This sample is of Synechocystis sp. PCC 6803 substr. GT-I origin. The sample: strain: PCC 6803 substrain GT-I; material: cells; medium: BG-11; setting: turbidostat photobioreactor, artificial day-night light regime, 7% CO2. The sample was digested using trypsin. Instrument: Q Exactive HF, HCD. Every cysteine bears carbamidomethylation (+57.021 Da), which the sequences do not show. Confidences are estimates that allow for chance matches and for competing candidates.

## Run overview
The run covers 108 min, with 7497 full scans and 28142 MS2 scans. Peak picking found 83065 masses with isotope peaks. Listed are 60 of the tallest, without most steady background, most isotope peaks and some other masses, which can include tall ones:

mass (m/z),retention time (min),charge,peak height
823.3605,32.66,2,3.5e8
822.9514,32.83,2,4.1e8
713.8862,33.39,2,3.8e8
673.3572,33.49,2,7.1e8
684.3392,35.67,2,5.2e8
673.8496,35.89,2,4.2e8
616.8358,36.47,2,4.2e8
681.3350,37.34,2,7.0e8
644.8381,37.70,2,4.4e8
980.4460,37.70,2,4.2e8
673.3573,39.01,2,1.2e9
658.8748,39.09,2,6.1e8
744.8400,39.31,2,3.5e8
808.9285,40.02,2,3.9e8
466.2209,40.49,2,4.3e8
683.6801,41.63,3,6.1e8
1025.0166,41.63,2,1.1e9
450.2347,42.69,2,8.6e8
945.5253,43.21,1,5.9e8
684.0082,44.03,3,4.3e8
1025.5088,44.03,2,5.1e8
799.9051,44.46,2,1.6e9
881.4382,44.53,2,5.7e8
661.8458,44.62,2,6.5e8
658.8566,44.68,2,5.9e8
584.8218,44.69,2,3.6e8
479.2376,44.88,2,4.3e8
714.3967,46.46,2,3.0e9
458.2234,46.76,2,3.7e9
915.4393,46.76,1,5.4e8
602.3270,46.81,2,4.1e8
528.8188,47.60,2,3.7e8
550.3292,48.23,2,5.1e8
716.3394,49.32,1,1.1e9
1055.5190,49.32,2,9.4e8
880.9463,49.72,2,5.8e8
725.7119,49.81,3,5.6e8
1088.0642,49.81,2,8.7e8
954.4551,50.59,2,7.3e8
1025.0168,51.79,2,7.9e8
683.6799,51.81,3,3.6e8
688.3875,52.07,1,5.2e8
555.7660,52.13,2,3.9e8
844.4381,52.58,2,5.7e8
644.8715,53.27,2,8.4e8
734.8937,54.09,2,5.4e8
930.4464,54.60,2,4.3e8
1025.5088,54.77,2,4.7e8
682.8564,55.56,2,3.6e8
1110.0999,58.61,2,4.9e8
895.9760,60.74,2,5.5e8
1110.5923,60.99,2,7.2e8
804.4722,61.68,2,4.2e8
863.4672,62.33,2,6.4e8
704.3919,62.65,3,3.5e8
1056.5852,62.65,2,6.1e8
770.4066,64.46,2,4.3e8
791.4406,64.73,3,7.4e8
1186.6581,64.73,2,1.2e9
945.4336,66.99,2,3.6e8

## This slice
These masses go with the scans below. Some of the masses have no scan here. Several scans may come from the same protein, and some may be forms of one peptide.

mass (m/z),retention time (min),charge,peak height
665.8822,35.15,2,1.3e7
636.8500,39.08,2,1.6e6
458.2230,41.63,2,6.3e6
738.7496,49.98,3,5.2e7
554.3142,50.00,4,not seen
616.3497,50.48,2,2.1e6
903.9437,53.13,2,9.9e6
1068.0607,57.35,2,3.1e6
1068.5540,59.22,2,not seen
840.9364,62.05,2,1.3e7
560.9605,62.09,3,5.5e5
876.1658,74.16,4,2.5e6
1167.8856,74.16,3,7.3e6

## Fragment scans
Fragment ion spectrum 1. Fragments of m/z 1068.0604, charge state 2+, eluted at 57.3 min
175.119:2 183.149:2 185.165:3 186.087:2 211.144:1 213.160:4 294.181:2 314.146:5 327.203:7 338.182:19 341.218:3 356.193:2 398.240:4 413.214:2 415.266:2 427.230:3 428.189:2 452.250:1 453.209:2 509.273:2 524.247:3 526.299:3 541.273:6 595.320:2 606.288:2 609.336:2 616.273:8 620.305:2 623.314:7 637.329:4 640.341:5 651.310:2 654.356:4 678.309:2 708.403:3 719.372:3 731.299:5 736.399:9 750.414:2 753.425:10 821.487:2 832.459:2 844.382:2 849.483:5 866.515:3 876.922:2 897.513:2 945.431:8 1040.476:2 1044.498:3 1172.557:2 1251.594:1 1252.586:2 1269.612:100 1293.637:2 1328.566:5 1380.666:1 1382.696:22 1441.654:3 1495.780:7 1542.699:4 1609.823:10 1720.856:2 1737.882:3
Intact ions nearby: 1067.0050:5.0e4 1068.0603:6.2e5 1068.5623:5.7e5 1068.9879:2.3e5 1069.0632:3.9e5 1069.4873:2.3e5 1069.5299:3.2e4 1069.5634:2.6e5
Labelled peaks:
| m/z | ion |
|---|---|
| 175.12 | y1 |
| 183.15 | LP-CO internal |
| 185.17 | a2 |
| 186.09 | NA internal |
| 211.14 | LP internal |
| 213.16 | b2 |
| 314.15 | NAQ internal |
| 327.20 | b3 |
| 338.18 | y2 |
| 341.22 | NLL internal |
| 356.19 | QNL internal |
| 398.24 | b4 |
| 413.21 | VNAQ internal |
| 427.23 | AQNL internal |
| 428.19 | NAQN internal |
| 453.21 | y3 |
| 509.27 | b5-NH3 |
| 526.30 | b5 |
| 616.27 | y4 |
| 623.31 | b6-NH3 |
| 640.34 | b6 |
| 731.30 | y5 |
| 736.40 | b7-NH3 |
| 753.43 | b7 |
| 844.38 | y6 |
| 849.48 | b8-NH3 |
| 866.52 | b8 |
| 945.43 | y7 |
| 1044.50 | y8 |
| 1172.56 | y9 |
| 1251.59 | y10-H2O |
| 1252.59 | y10-NH3 |
| 1269.61 | y10 |
| 1382.70 | y11 |
| 1495.78 | y12 |
| 1609.82 | y13 |
| 1720.86 | y14-NH3 |
| 1737.88 | y14 |
Likeliest peptide: IVNAQNLLPQVTIDYDYR (0.99)

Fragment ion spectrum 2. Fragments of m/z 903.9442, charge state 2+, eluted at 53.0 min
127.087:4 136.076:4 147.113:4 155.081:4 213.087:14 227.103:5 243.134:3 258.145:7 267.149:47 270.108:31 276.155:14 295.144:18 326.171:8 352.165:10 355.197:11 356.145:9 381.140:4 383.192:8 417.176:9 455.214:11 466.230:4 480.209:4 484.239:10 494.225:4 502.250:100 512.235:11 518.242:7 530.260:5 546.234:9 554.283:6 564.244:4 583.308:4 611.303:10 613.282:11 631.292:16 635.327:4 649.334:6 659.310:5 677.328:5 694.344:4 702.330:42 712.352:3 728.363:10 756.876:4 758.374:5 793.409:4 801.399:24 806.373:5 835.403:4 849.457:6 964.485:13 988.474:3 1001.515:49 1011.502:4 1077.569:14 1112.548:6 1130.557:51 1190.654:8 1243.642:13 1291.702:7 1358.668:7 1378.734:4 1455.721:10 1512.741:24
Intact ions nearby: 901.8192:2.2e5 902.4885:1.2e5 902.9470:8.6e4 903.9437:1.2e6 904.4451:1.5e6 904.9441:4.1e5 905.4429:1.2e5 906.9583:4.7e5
Labelled peaks:
| m/z | ion |
|---|---|
| 127.09 | GP-CO internal |
| 147.11 | y1 |
| 155.08 | GP internal |
| 213.09 | PD internal |
| 227.10 | EP internal |
| 243.13 | LE internal |
| 258.15 | y2-H2O |
| 267.15 | a2 |
| 270.11 | GPD internal |
| 276.16 | y2 |
| 295.14 | b2 |
| 326.17 | PDL internal |
| 352.17 | b3 |
| 356.15 | EPE internal |
| 383.19 | GPDL internal |
| 417.18 | FGPD internal |
| 455.21 | PDLE internal |
| 484.24 | y4-H2O |
| 502.25 | y4 |
| 546.23 | b5-H2O |
| 554.28 | PDLEV internal |
| 564.24 | b5 |
| 613.28 | y5-H2O |
| 631.29 | y5 |
| 649.33 | a6 |
| 677.33 | b6 |
| 702.33 | y6 |
| 728.36 | y13^2 |
| 756.88 | y14^2 |
| 801.40 | y7 |
| 806.37 | b7 |
| 988.47 | b9-H2O |
| 1001.52 | y9 |
| 1112.55 | y10-H2O |
| 1130.56 | y10 |
| 1243.64 | y11 |
| 1358.67 | y12 |
| 1455.72 | y13 |
| 1512.74 | y14 |
Likeliest peptide: FFGPDLEVTVAEPEEK (0.99)

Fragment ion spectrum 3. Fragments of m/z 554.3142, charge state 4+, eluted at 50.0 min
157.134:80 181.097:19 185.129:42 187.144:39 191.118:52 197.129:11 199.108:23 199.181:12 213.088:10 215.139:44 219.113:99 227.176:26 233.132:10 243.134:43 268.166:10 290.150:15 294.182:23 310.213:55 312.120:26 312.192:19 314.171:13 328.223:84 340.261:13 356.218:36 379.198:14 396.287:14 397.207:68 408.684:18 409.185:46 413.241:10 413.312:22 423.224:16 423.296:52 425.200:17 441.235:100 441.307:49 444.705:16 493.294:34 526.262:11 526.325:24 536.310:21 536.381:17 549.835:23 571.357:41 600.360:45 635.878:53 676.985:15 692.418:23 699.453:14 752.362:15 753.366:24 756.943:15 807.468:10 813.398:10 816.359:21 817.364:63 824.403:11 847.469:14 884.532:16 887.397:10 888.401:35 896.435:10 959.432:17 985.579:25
Labelled peaks:
| m/z | ion |
|---|---|
| 157.13 | a2 |
| 185.13 | b2 |
| 314.17 | b3 |
| 493.29 | y9^2 |
| 549.84 | y10^2 |
| 571.36 | y5 |
| 600.36 | y11^2 |
| 635.88 | y12^2 |
| 692.42 | y13^2 |
| 699.45 | y6 |
| 756.94 | y14^2 |
| 807.47 | y15^2 |
| 813.40 | b8-H2O |
| 884.53 | y8 |
| 985.58 | y9 |
Likeliest peptide: ALESSLTELATITGQKPVVTR (0.99)

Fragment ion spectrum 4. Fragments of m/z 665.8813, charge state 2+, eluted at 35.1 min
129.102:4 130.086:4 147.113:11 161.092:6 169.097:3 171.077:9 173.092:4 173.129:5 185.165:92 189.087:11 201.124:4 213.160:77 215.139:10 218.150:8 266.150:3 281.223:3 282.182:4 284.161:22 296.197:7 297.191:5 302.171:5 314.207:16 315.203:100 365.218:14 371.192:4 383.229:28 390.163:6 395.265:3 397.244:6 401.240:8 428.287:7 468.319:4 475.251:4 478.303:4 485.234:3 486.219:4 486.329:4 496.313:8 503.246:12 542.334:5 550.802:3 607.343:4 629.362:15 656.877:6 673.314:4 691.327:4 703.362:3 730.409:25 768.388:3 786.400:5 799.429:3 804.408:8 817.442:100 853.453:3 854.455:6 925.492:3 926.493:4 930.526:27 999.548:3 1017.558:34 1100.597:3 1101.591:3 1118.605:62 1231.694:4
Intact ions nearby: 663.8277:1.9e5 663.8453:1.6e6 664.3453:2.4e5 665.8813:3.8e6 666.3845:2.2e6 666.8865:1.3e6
Labelled peaks: no assignments
Likeliest peptide: no confident match

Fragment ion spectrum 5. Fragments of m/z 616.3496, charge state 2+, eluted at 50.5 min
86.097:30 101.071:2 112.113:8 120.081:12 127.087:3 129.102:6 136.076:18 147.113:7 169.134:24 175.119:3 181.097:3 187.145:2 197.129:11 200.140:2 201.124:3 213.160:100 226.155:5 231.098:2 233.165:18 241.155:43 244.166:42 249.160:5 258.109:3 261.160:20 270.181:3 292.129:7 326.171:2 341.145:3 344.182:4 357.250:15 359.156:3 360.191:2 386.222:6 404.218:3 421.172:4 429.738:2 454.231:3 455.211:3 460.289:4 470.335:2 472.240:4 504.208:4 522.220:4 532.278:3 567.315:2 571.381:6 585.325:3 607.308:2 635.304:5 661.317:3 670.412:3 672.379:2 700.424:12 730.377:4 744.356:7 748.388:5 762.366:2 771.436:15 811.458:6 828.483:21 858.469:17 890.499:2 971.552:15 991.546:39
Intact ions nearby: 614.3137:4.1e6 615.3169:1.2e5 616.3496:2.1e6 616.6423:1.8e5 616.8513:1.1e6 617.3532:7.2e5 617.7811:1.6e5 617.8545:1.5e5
Labelled peaks:
| m/z | ion |
|---|---|
| 86.10 | Imm-L/I |
| 101.07 | Imm-Q |
| 129.10 | y1-H2O |
| 136.08 | Imm-Y |
| 147.11 | y1 |
| 213.16 | a2 |
| 226.16 | y2-H2O |
| 231.10 | ET internal |
| 241.16 | b2 |
| 244.17 | y2 |
| 258.11 | QE internal |
| 292.13 | YQ internal |
| 326.17 | ETI-H2O internal |
| 341.15 | QET-H2O internal |
| 344.18 | ETI internal |
| 357.25 | y3 |
| 359.16 | QET internal |
| 404.22 | b3 |
| 421.17 | YQE internal |
| 470.34 | y4 |
| 472.24 | QETI internal |
| 522.22 | YQET internal |
| 532.28 | b4 |
| 571.38 | y5 |
| 661.32 | b5 |
| 700.42 | y6 |
| 744.36 | b6-H2O |
| 762.37 | b6 |
| 811.46 | y7-NH3 |
| 828.48 | y7 |
| 991.55 | y8 |
Likeliest peptide: [+26.0157]-TLYQETILPK (0.85)

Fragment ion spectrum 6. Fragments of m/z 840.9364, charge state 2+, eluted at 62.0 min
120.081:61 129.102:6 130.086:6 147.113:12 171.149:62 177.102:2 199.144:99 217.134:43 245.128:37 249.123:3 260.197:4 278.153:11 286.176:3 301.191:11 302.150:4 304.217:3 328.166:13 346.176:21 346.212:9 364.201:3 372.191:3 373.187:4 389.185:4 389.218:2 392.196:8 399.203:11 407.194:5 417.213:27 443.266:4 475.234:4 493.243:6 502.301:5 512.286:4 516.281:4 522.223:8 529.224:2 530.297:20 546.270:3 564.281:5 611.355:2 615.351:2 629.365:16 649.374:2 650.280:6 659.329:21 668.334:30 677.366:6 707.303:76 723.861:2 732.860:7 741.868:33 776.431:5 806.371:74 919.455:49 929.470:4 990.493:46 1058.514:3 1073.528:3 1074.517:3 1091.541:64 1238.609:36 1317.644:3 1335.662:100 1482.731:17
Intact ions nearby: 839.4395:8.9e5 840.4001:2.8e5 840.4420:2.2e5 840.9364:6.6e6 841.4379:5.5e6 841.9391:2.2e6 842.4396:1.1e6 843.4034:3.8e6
Labelled peaks:
| m/z | ion |
|---|---|
| 120.08 | Imm-F |
| 129.10 | y1-H2O |
| 130.09 | y1-NH3 |
| 147.11 | y1 |
| 171.15 | a2 |
| 199.14 | b2 |
| 217.13 | FP-CO internal |
| 245.13 | FP internal |
| 249.12 | FT internal |
| 278.15 | y2 |
| 286.18 | TAI internal |
| 328.17 | PFT-H2O internal |
| 346.18 | PFT internal |
| 346.21 | b3 |
| 389.19 | y3-H2O |
| 392.20 | FPF internal |
| 407.19 | y3 |
| 417.21 | PFTA internal |
| 443.27 | b4 |
| 493.24 | FPFT internal |
| 522.22 | y4 |
| 530.30 | PFTAI internal |
| 546.27 | y10^2 |
| 629.37 | PFTAIV internal |
| 650.28 | y5 |
| 659.33 | y12-H2O^2 |
| 668.33 | y12^2 |
| 707.30 | y6 |
| 732.86 | y13-H2O^2 |
| 741.87 | y13^2 |
| 806.37 | y7 |
| 919.46 | y8 |
| 990.49 | y9 |
| 1073.53 | y10-H2O |
| 1074.52 | y10-NH3 |
| 1091.54 | y10 |
| 1238.61 | y11 |
| 1317.64 | y12-H2O |
| 1335.66 | y12 |
| 1482.73 | y13 |
Likeliest peptide: VVFPFTAIVGQDEMK (0.99)

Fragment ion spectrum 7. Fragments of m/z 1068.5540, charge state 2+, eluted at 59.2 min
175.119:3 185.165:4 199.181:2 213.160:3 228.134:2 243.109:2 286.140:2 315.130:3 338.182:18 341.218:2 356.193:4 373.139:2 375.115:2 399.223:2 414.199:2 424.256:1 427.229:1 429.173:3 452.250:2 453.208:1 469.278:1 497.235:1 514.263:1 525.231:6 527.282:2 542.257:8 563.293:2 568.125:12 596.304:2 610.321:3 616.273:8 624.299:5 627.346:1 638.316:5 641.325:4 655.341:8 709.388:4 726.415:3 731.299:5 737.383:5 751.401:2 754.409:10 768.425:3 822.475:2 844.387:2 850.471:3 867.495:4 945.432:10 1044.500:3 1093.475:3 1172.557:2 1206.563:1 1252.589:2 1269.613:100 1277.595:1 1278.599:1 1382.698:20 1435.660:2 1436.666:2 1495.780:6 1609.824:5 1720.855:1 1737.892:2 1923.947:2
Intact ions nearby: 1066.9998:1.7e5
Relative to scan 1, the neutral mass is about 0.99 Da heavier. Recurring here: that scan's y7, y8, y9, y10, y11, y12, y13 and y14. Shifted by that mass: scan 1's b4 to 399.22, b5 to 527.28, b6 to 641.33, b7 to 754.41, b8 to 867.50.
Labelled peaks:
| m/z | ion |
|---|---|
| 175.12 | y1 |
| 185.17 | a2 |
| 213.16 | b2 |
| 228.13 | NL internal |
| 243.11 | QN internal |
| 286.14 | VN[+0.9840]A internal |
| 315.13 | N[+0.9840]AQ internal |
| 338.18 | y2 |
| 341.22 | NLL internal |
| 356.19 | QNL internal |
| 399.22 | b4 |
| 414.20 | VN[+0.9840]AQ internal |
| 427.23 | AQNL internal |
| 429.17 | N[+0.9840]AQN internal |
| 453.21 | y3 |
| 469.28 | QNLL internal |
| 527.28 | b5 |
| 616.27 | y4 |
| 624.30 | b6-NH3 |
| 641.33 | b6 |
| 726.42 | a7 |
| 731.30 | y5 |
| 737.38 | b7-NH3 |
| 754.41 | b7 |
| 844.39 | y6 |
| 850.47 | b8-NH3 |
| 867.50 | b8 |
| 945.43 | y7 |
| 1044.50 | y8 |
| 1172.56 | y9 |
| 1252.59 | y10-NH3 |
| 1269.61 | y10 |
| 1382.70 | y11 |
| 1495.78 | y12 |
| 1609.82 | y13 |
| 1720.86 | y14-NH3 |
| 1737.89 | y14 |
| 1923.95 | y16 |
Likeliest peptide: IVN[+0.9840]AQNLLPQVTIDYDYR (0.98)

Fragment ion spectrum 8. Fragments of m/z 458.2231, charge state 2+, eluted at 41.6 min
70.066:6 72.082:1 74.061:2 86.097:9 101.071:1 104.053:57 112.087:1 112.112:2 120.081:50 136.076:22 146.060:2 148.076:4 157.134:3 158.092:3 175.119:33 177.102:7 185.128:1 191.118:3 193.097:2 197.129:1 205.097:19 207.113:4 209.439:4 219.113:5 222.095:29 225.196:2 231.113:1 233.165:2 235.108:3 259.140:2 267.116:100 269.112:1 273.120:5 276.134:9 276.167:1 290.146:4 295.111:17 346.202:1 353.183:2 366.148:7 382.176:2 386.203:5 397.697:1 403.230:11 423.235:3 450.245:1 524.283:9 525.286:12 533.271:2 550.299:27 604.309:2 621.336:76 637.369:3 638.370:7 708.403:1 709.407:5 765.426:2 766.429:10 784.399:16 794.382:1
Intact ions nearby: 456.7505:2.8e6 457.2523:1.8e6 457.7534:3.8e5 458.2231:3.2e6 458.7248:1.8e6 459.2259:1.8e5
Labelled peaks:
| m/z | ion |
|---|---|
| 86.10 | Imm-L/I |
| 104.05 | Imm-M |
| 112.09 | Imm-R-NH3 |
| 120.08 | Imm-F |
| 136.08 | Imm-Y |
| 158.09 | y1-NH3 |
| 175.12 | y1 |
| 191.12 | AF-CO internal |
| 207.11 | YA-CO internal |
| 219.11 | AF internal |
| 235.11 | YA internal |
| 267.12 | a2 |
| 273.12 | y2-NH3 |
| 290.15 | y2 |
| 295.11 | b2 |
| 366.15 | b3 |
| 382.18 | YAF internal |
| 386.20 | y3-NH3 |
| 403.23 | y3 |
| 533.27 | y4-NH3 |
| 550.30 | y4 |
| 604.31 | y5-NH3 |
| 621.34 | y5 |
| 784.40 | y6 |
Likeliest peptide: MYAFLDR (0.99)
Looks chimeric with: FGALTFTR/2 at m/z 456.75, with b2 205.10, b3 276.13, y2 276.17, y3 423.24, y4 524.28, y5 637.37, y6 708.40, y7 765.43

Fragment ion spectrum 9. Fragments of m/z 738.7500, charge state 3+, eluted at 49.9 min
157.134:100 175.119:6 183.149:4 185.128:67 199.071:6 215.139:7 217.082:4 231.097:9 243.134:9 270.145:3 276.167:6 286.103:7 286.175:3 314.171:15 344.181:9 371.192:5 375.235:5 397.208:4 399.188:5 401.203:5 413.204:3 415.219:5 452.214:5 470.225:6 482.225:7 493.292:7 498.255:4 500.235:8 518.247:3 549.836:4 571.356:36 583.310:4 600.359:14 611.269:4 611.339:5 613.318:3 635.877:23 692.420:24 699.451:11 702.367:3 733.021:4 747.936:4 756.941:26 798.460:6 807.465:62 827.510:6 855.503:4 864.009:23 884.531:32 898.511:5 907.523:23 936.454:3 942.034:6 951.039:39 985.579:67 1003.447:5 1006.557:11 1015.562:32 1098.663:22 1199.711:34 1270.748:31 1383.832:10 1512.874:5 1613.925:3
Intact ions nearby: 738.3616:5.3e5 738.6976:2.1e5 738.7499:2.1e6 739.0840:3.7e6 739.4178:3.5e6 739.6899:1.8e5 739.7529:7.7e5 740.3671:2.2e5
Same neutral mass as scan 3, at another charge and at about the same time. Recurring here: scan 3's y9, y9^2, y10^2, y11^2, y12^2, y13^2, y14^2 and y15^2.
Labelled peaks:
| m/z | ion |
|---|---|
| 157.13 | a2 |
| 175.12 | y1 |
| 185.13 | b2 |
| 199.07 | ES-H2O internal |
| 215.14 | LT internal |
| 217.08 | ES internal |
| 231.10 | TE internal |
| 243.13 | LE internal |
| 276.17 | y2 |
| 286.18 | a3 |
| 314.17 | b3 |
| 344.18 | LTE internal |
| 375.24 | y3 |
| 401.20 | b4 |
| 415.22 | TELA internal |
| 470.23 | b5-H2O |
| 493.29 | y9^2 |
| 549.84 | y10^2 |
| 571.36 | y5 |
| 583.31 | b6-H2O |
| 600.36 | y11^2 |
| 635.88 | y12^2 |
| 692.42 | y13^2 |
| 699.45 | y6 |
| 702.37 | b7 |
| 747.94 | y14-H2O^2 |
| 756.94 | y14^2 |
| 798.46 | y15-H2O^2 |
| 807.47 | y15^2 |
| 827.51 | y7 |
| 864.01 | y16^2 |
| 884.53 | y8 |
| 898.51 | y17-H2O^2 |
| 907.52 | y17^2 |
| 942.03 | y18-H2O^2 |
| 951.04 | y18^2 |
| 985.58 | y9 |
| 1006.56 | y19-H2O^2 |
| 1015.56 | y19^2 |
| 1098.66 | y10 |
| 1199.71 | y11 |
| 1270.75 | y12 |
| 1383.83 | y13 |
| 1512.87 | y14 |
| 1613.93 | y15 |
Likeliest peptide: ALESSLTELATITGQKPVVTR (0.99)

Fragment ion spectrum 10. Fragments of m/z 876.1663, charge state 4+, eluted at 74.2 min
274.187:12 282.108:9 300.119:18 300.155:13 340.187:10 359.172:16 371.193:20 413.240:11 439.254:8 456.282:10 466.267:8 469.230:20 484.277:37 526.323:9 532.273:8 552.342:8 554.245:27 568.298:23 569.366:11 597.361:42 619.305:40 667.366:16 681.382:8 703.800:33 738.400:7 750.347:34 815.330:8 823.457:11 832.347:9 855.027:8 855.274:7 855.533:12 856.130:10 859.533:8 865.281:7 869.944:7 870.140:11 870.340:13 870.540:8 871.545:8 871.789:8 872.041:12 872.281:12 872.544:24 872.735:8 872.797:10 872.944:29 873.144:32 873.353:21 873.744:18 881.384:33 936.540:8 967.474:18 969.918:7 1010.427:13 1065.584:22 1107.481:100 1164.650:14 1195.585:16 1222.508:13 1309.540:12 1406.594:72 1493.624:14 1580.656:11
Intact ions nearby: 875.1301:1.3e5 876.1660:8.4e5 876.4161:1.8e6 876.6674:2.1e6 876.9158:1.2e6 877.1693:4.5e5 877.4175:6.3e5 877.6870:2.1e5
Labelled peaks:
| m/z | ion |
|---|---|
| 274.19 | y2 |
| 282.11 | PSD-H2O internal |
| 300.12 | PSD internal |
| 300.16 | LAD internal |
| 340.19 | LPE internal |
| 359.17 | PFN internal |
| 371.19 | b4 |
| 413.24 | LADL internal |
| 439.25 | DLLP internal |
| 456.28 | a5 |
| 466.27 | b5-H2O |
| 469.23 | PEIE internal |
| 484.28 | b5 |
| 532.27 | y4 |
| 554.25 | y9^2 |
| 568.30 | PEIEV internal |
| 569.37 | a6 |
| 597.36 | b6 |
| 619.31 | y5 |
| 667.37 | PEIEVV internal |
| 703.80 | y12^2 |
| 750.35 | y6 |
| 823.46 | b8 |
| 881.38 | y7 |
| 936.54 | b9 |
| 969.92 | y17^2 |
| 1010.43 | y8 |
| 1065.58 | b10 |
| 1107.48 | y9 |
| 1164.65 | b11 |
| 1222.51 | y10 |
| 1309.54 | y11 |
| 1406.59 | y12 |
| 1493.62 | y13 |
| 1580.66 | y14 |
Likeliest peptide: ALADLLPEIEVVANDPFNSSPSDPEMMSEEVR (0.99)

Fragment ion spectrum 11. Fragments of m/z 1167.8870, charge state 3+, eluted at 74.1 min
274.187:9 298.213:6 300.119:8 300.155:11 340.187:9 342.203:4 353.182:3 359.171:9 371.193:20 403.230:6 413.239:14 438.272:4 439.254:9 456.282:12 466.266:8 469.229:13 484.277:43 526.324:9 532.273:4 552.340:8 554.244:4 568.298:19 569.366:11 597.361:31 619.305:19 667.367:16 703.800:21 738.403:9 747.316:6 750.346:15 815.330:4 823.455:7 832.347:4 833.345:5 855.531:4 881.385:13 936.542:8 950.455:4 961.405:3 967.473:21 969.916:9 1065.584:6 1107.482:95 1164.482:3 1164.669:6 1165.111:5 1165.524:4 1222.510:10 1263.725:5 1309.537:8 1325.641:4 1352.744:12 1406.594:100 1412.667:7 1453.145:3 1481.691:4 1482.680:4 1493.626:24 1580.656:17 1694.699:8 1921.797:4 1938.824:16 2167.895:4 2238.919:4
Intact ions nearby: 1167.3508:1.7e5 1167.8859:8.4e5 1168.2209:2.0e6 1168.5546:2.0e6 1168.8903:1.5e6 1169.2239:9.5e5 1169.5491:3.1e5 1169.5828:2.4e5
The same neutral mass as scan 10, in a different charge state and at about the same time. Recurring here: that scan's y9^2, y10, y11, y12, y12^2, y13, y14 and y17^2.
Labelled peaks:
| m/z | ion |
|---|---|
| 274.19 | y2 |
| 300.12 | PSD internal |
| 300.16 | LAD internal |
| 340.19 | LPE internal |
| 342.20 | DLL internal |
| 353.18 | b4-H2O |
| 359.17 | PFN internal |
| 371.19 | b4 |
| 403.23 | y3 |
| 413.24 | LADL internal |
| 439.25 | DLLP internal |
| 456.28 | a5 |
| 466.27 | b5-H2O |
| 469.23 | PEIE internal |
| 484.28 | b5 |
| 532.27 | y4 |
| 554.24 | y9^2 |
| 568.30 | PEIEV internal |
| 569.37 | a6 |
| 597.36 | b6 |
| 619.31 | y5 |
| 667.37 | PEIEVV internal |
| 703.80 | y12^2 |
| 747.32 | y13^2 |
| 750.35 | y6 |
| 823.46 | b8 |
| 881.39 | y7 |
| 936.54 | b9 |
| 961.41 | y17-NH3^2 |
| 969.92 | y17^2 |
| 1065.58 | b10 |
| 1107.48 | y9 |
| 1222.51 | y10 |
| 1263.73 | b12 |
| 1309.54 | y11 |
| 1406.59 | y12 |
| 1453.15 | y26^2 |
| 1493.63 | y13 |
| 1580.66 | y14 |
| 1694.70 | y15 |
| 1921.80 | y17-NH3 |
| 1938.82 | y17 |
| 2167.90 | y19 |
| 2238.92 | y20 |
Likeliest peptide: ALADLLPEIEVVANDPFNSSPSDPEMMSEEVR (0.98)

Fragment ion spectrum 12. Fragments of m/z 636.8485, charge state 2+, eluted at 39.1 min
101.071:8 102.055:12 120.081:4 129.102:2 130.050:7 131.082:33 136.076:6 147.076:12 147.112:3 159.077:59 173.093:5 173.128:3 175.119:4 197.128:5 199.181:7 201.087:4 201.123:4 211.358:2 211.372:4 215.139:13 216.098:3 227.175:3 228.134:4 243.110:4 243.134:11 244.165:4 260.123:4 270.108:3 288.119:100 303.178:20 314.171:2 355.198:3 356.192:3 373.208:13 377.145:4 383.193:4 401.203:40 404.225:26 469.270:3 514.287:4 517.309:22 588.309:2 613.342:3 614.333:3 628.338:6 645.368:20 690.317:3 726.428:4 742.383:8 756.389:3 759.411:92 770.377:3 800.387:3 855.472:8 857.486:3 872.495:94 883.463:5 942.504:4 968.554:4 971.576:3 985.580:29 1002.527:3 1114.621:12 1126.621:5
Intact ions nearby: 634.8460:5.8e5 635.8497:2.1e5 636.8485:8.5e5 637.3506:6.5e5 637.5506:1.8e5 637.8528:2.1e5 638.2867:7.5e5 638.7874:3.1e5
Labelled peaks:
| m/z | ion |
|---|---|
| 101.07 | Imm-Q |
| 102.06 | Imm-E |
| 130.05 | y1-NH3 |
| 131.08 | a2 |
| 147.08 | y1 |
| 159.08 | b2 |
| 173.09 | AE-CO internal |
| 197.13 | LT-H2O internal |
| 199.18 | II-CO internal |
| 201.09 | AE internal |
| 215.14 | LT internal |
| 227.18 | II internal |
| 228.13 | IN internal |
| 243.11 | NQ internal |
| 243.13 | EI internal |
| 260.12 | a3 |
| 270.11 | b3-H2O |
| 288.12 | b3 |
| 303.18 | y2 |
| 314.17 | AEI internal |
| 356.19 | INQ internal |
| 373.21 | a4 |
| 383.19 | b4-H2O |
| 401.20 | b4 |
| 404.23 | y3 |
| 514.29 | b5 |
| 517.31 | y4 |
| 645.37 | y5 |
| 742.38 | y6-NH3 |
| 756.39 | b7 |
| 759.41 | y6 |
| 855.47 | y7-NH3 |
| 872.50 | y7 |
| 968.55 | y8-NH3 |
| 985.58 | y8 |
| 1114.62 | y9 |
| 1126.62 | b10 |
Likeliest peptide: SAEIINQLTRQ (0.99)

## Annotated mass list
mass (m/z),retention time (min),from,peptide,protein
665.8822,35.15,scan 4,no label,-
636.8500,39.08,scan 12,SAEIINQLTRQ,Sll1188 protein (P72845)
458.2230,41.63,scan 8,MYAFLDR,rplE
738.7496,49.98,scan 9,ALESSLTELATITGQKPVVTR,rplE
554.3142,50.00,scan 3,ALESSLTELATITGQKPVVTR,rplE
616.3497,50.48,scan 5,[+26.0157]-TLYQETILPK,rplE
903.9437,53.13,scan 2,FFGPDLEVTVAEPEEK,slr0575
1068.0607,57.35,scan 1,IVNAQNLLPQVTIDYDYR,chlI
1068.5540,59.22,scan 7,IVN[+0.9840]AQNLLPQVTIDYDYR,chlI
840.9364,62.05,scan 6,VVFPFTAIVGQDEMK,chlI
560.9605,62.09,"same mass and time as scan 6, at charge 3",VVFPFTAIVGQDEMK,chlI
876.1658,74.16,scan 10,ALADLLPEIEVVANDPFNSSPSDPEMMSEEVR,chlI
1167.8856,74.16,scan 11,ALADLLPEIEVVANDPFNSSPSDPEMMSEEVR,chlI

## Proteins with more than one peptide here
- Scans 1, 6, 7, 10 and 11: 3 peptides of Magnesium-chelatase subunit ChlI (chlI, P51634). These scans cover residues 14-28, 59-90 and 258-275 of its 357 residues.
- Scans 3, 5, 8 and 9: 3 peptides of Large ribosomal subunit protein uL5 (rplE, P73308). These scans cover residues 7-16, 50-70 and 97-103 of its 180 residues.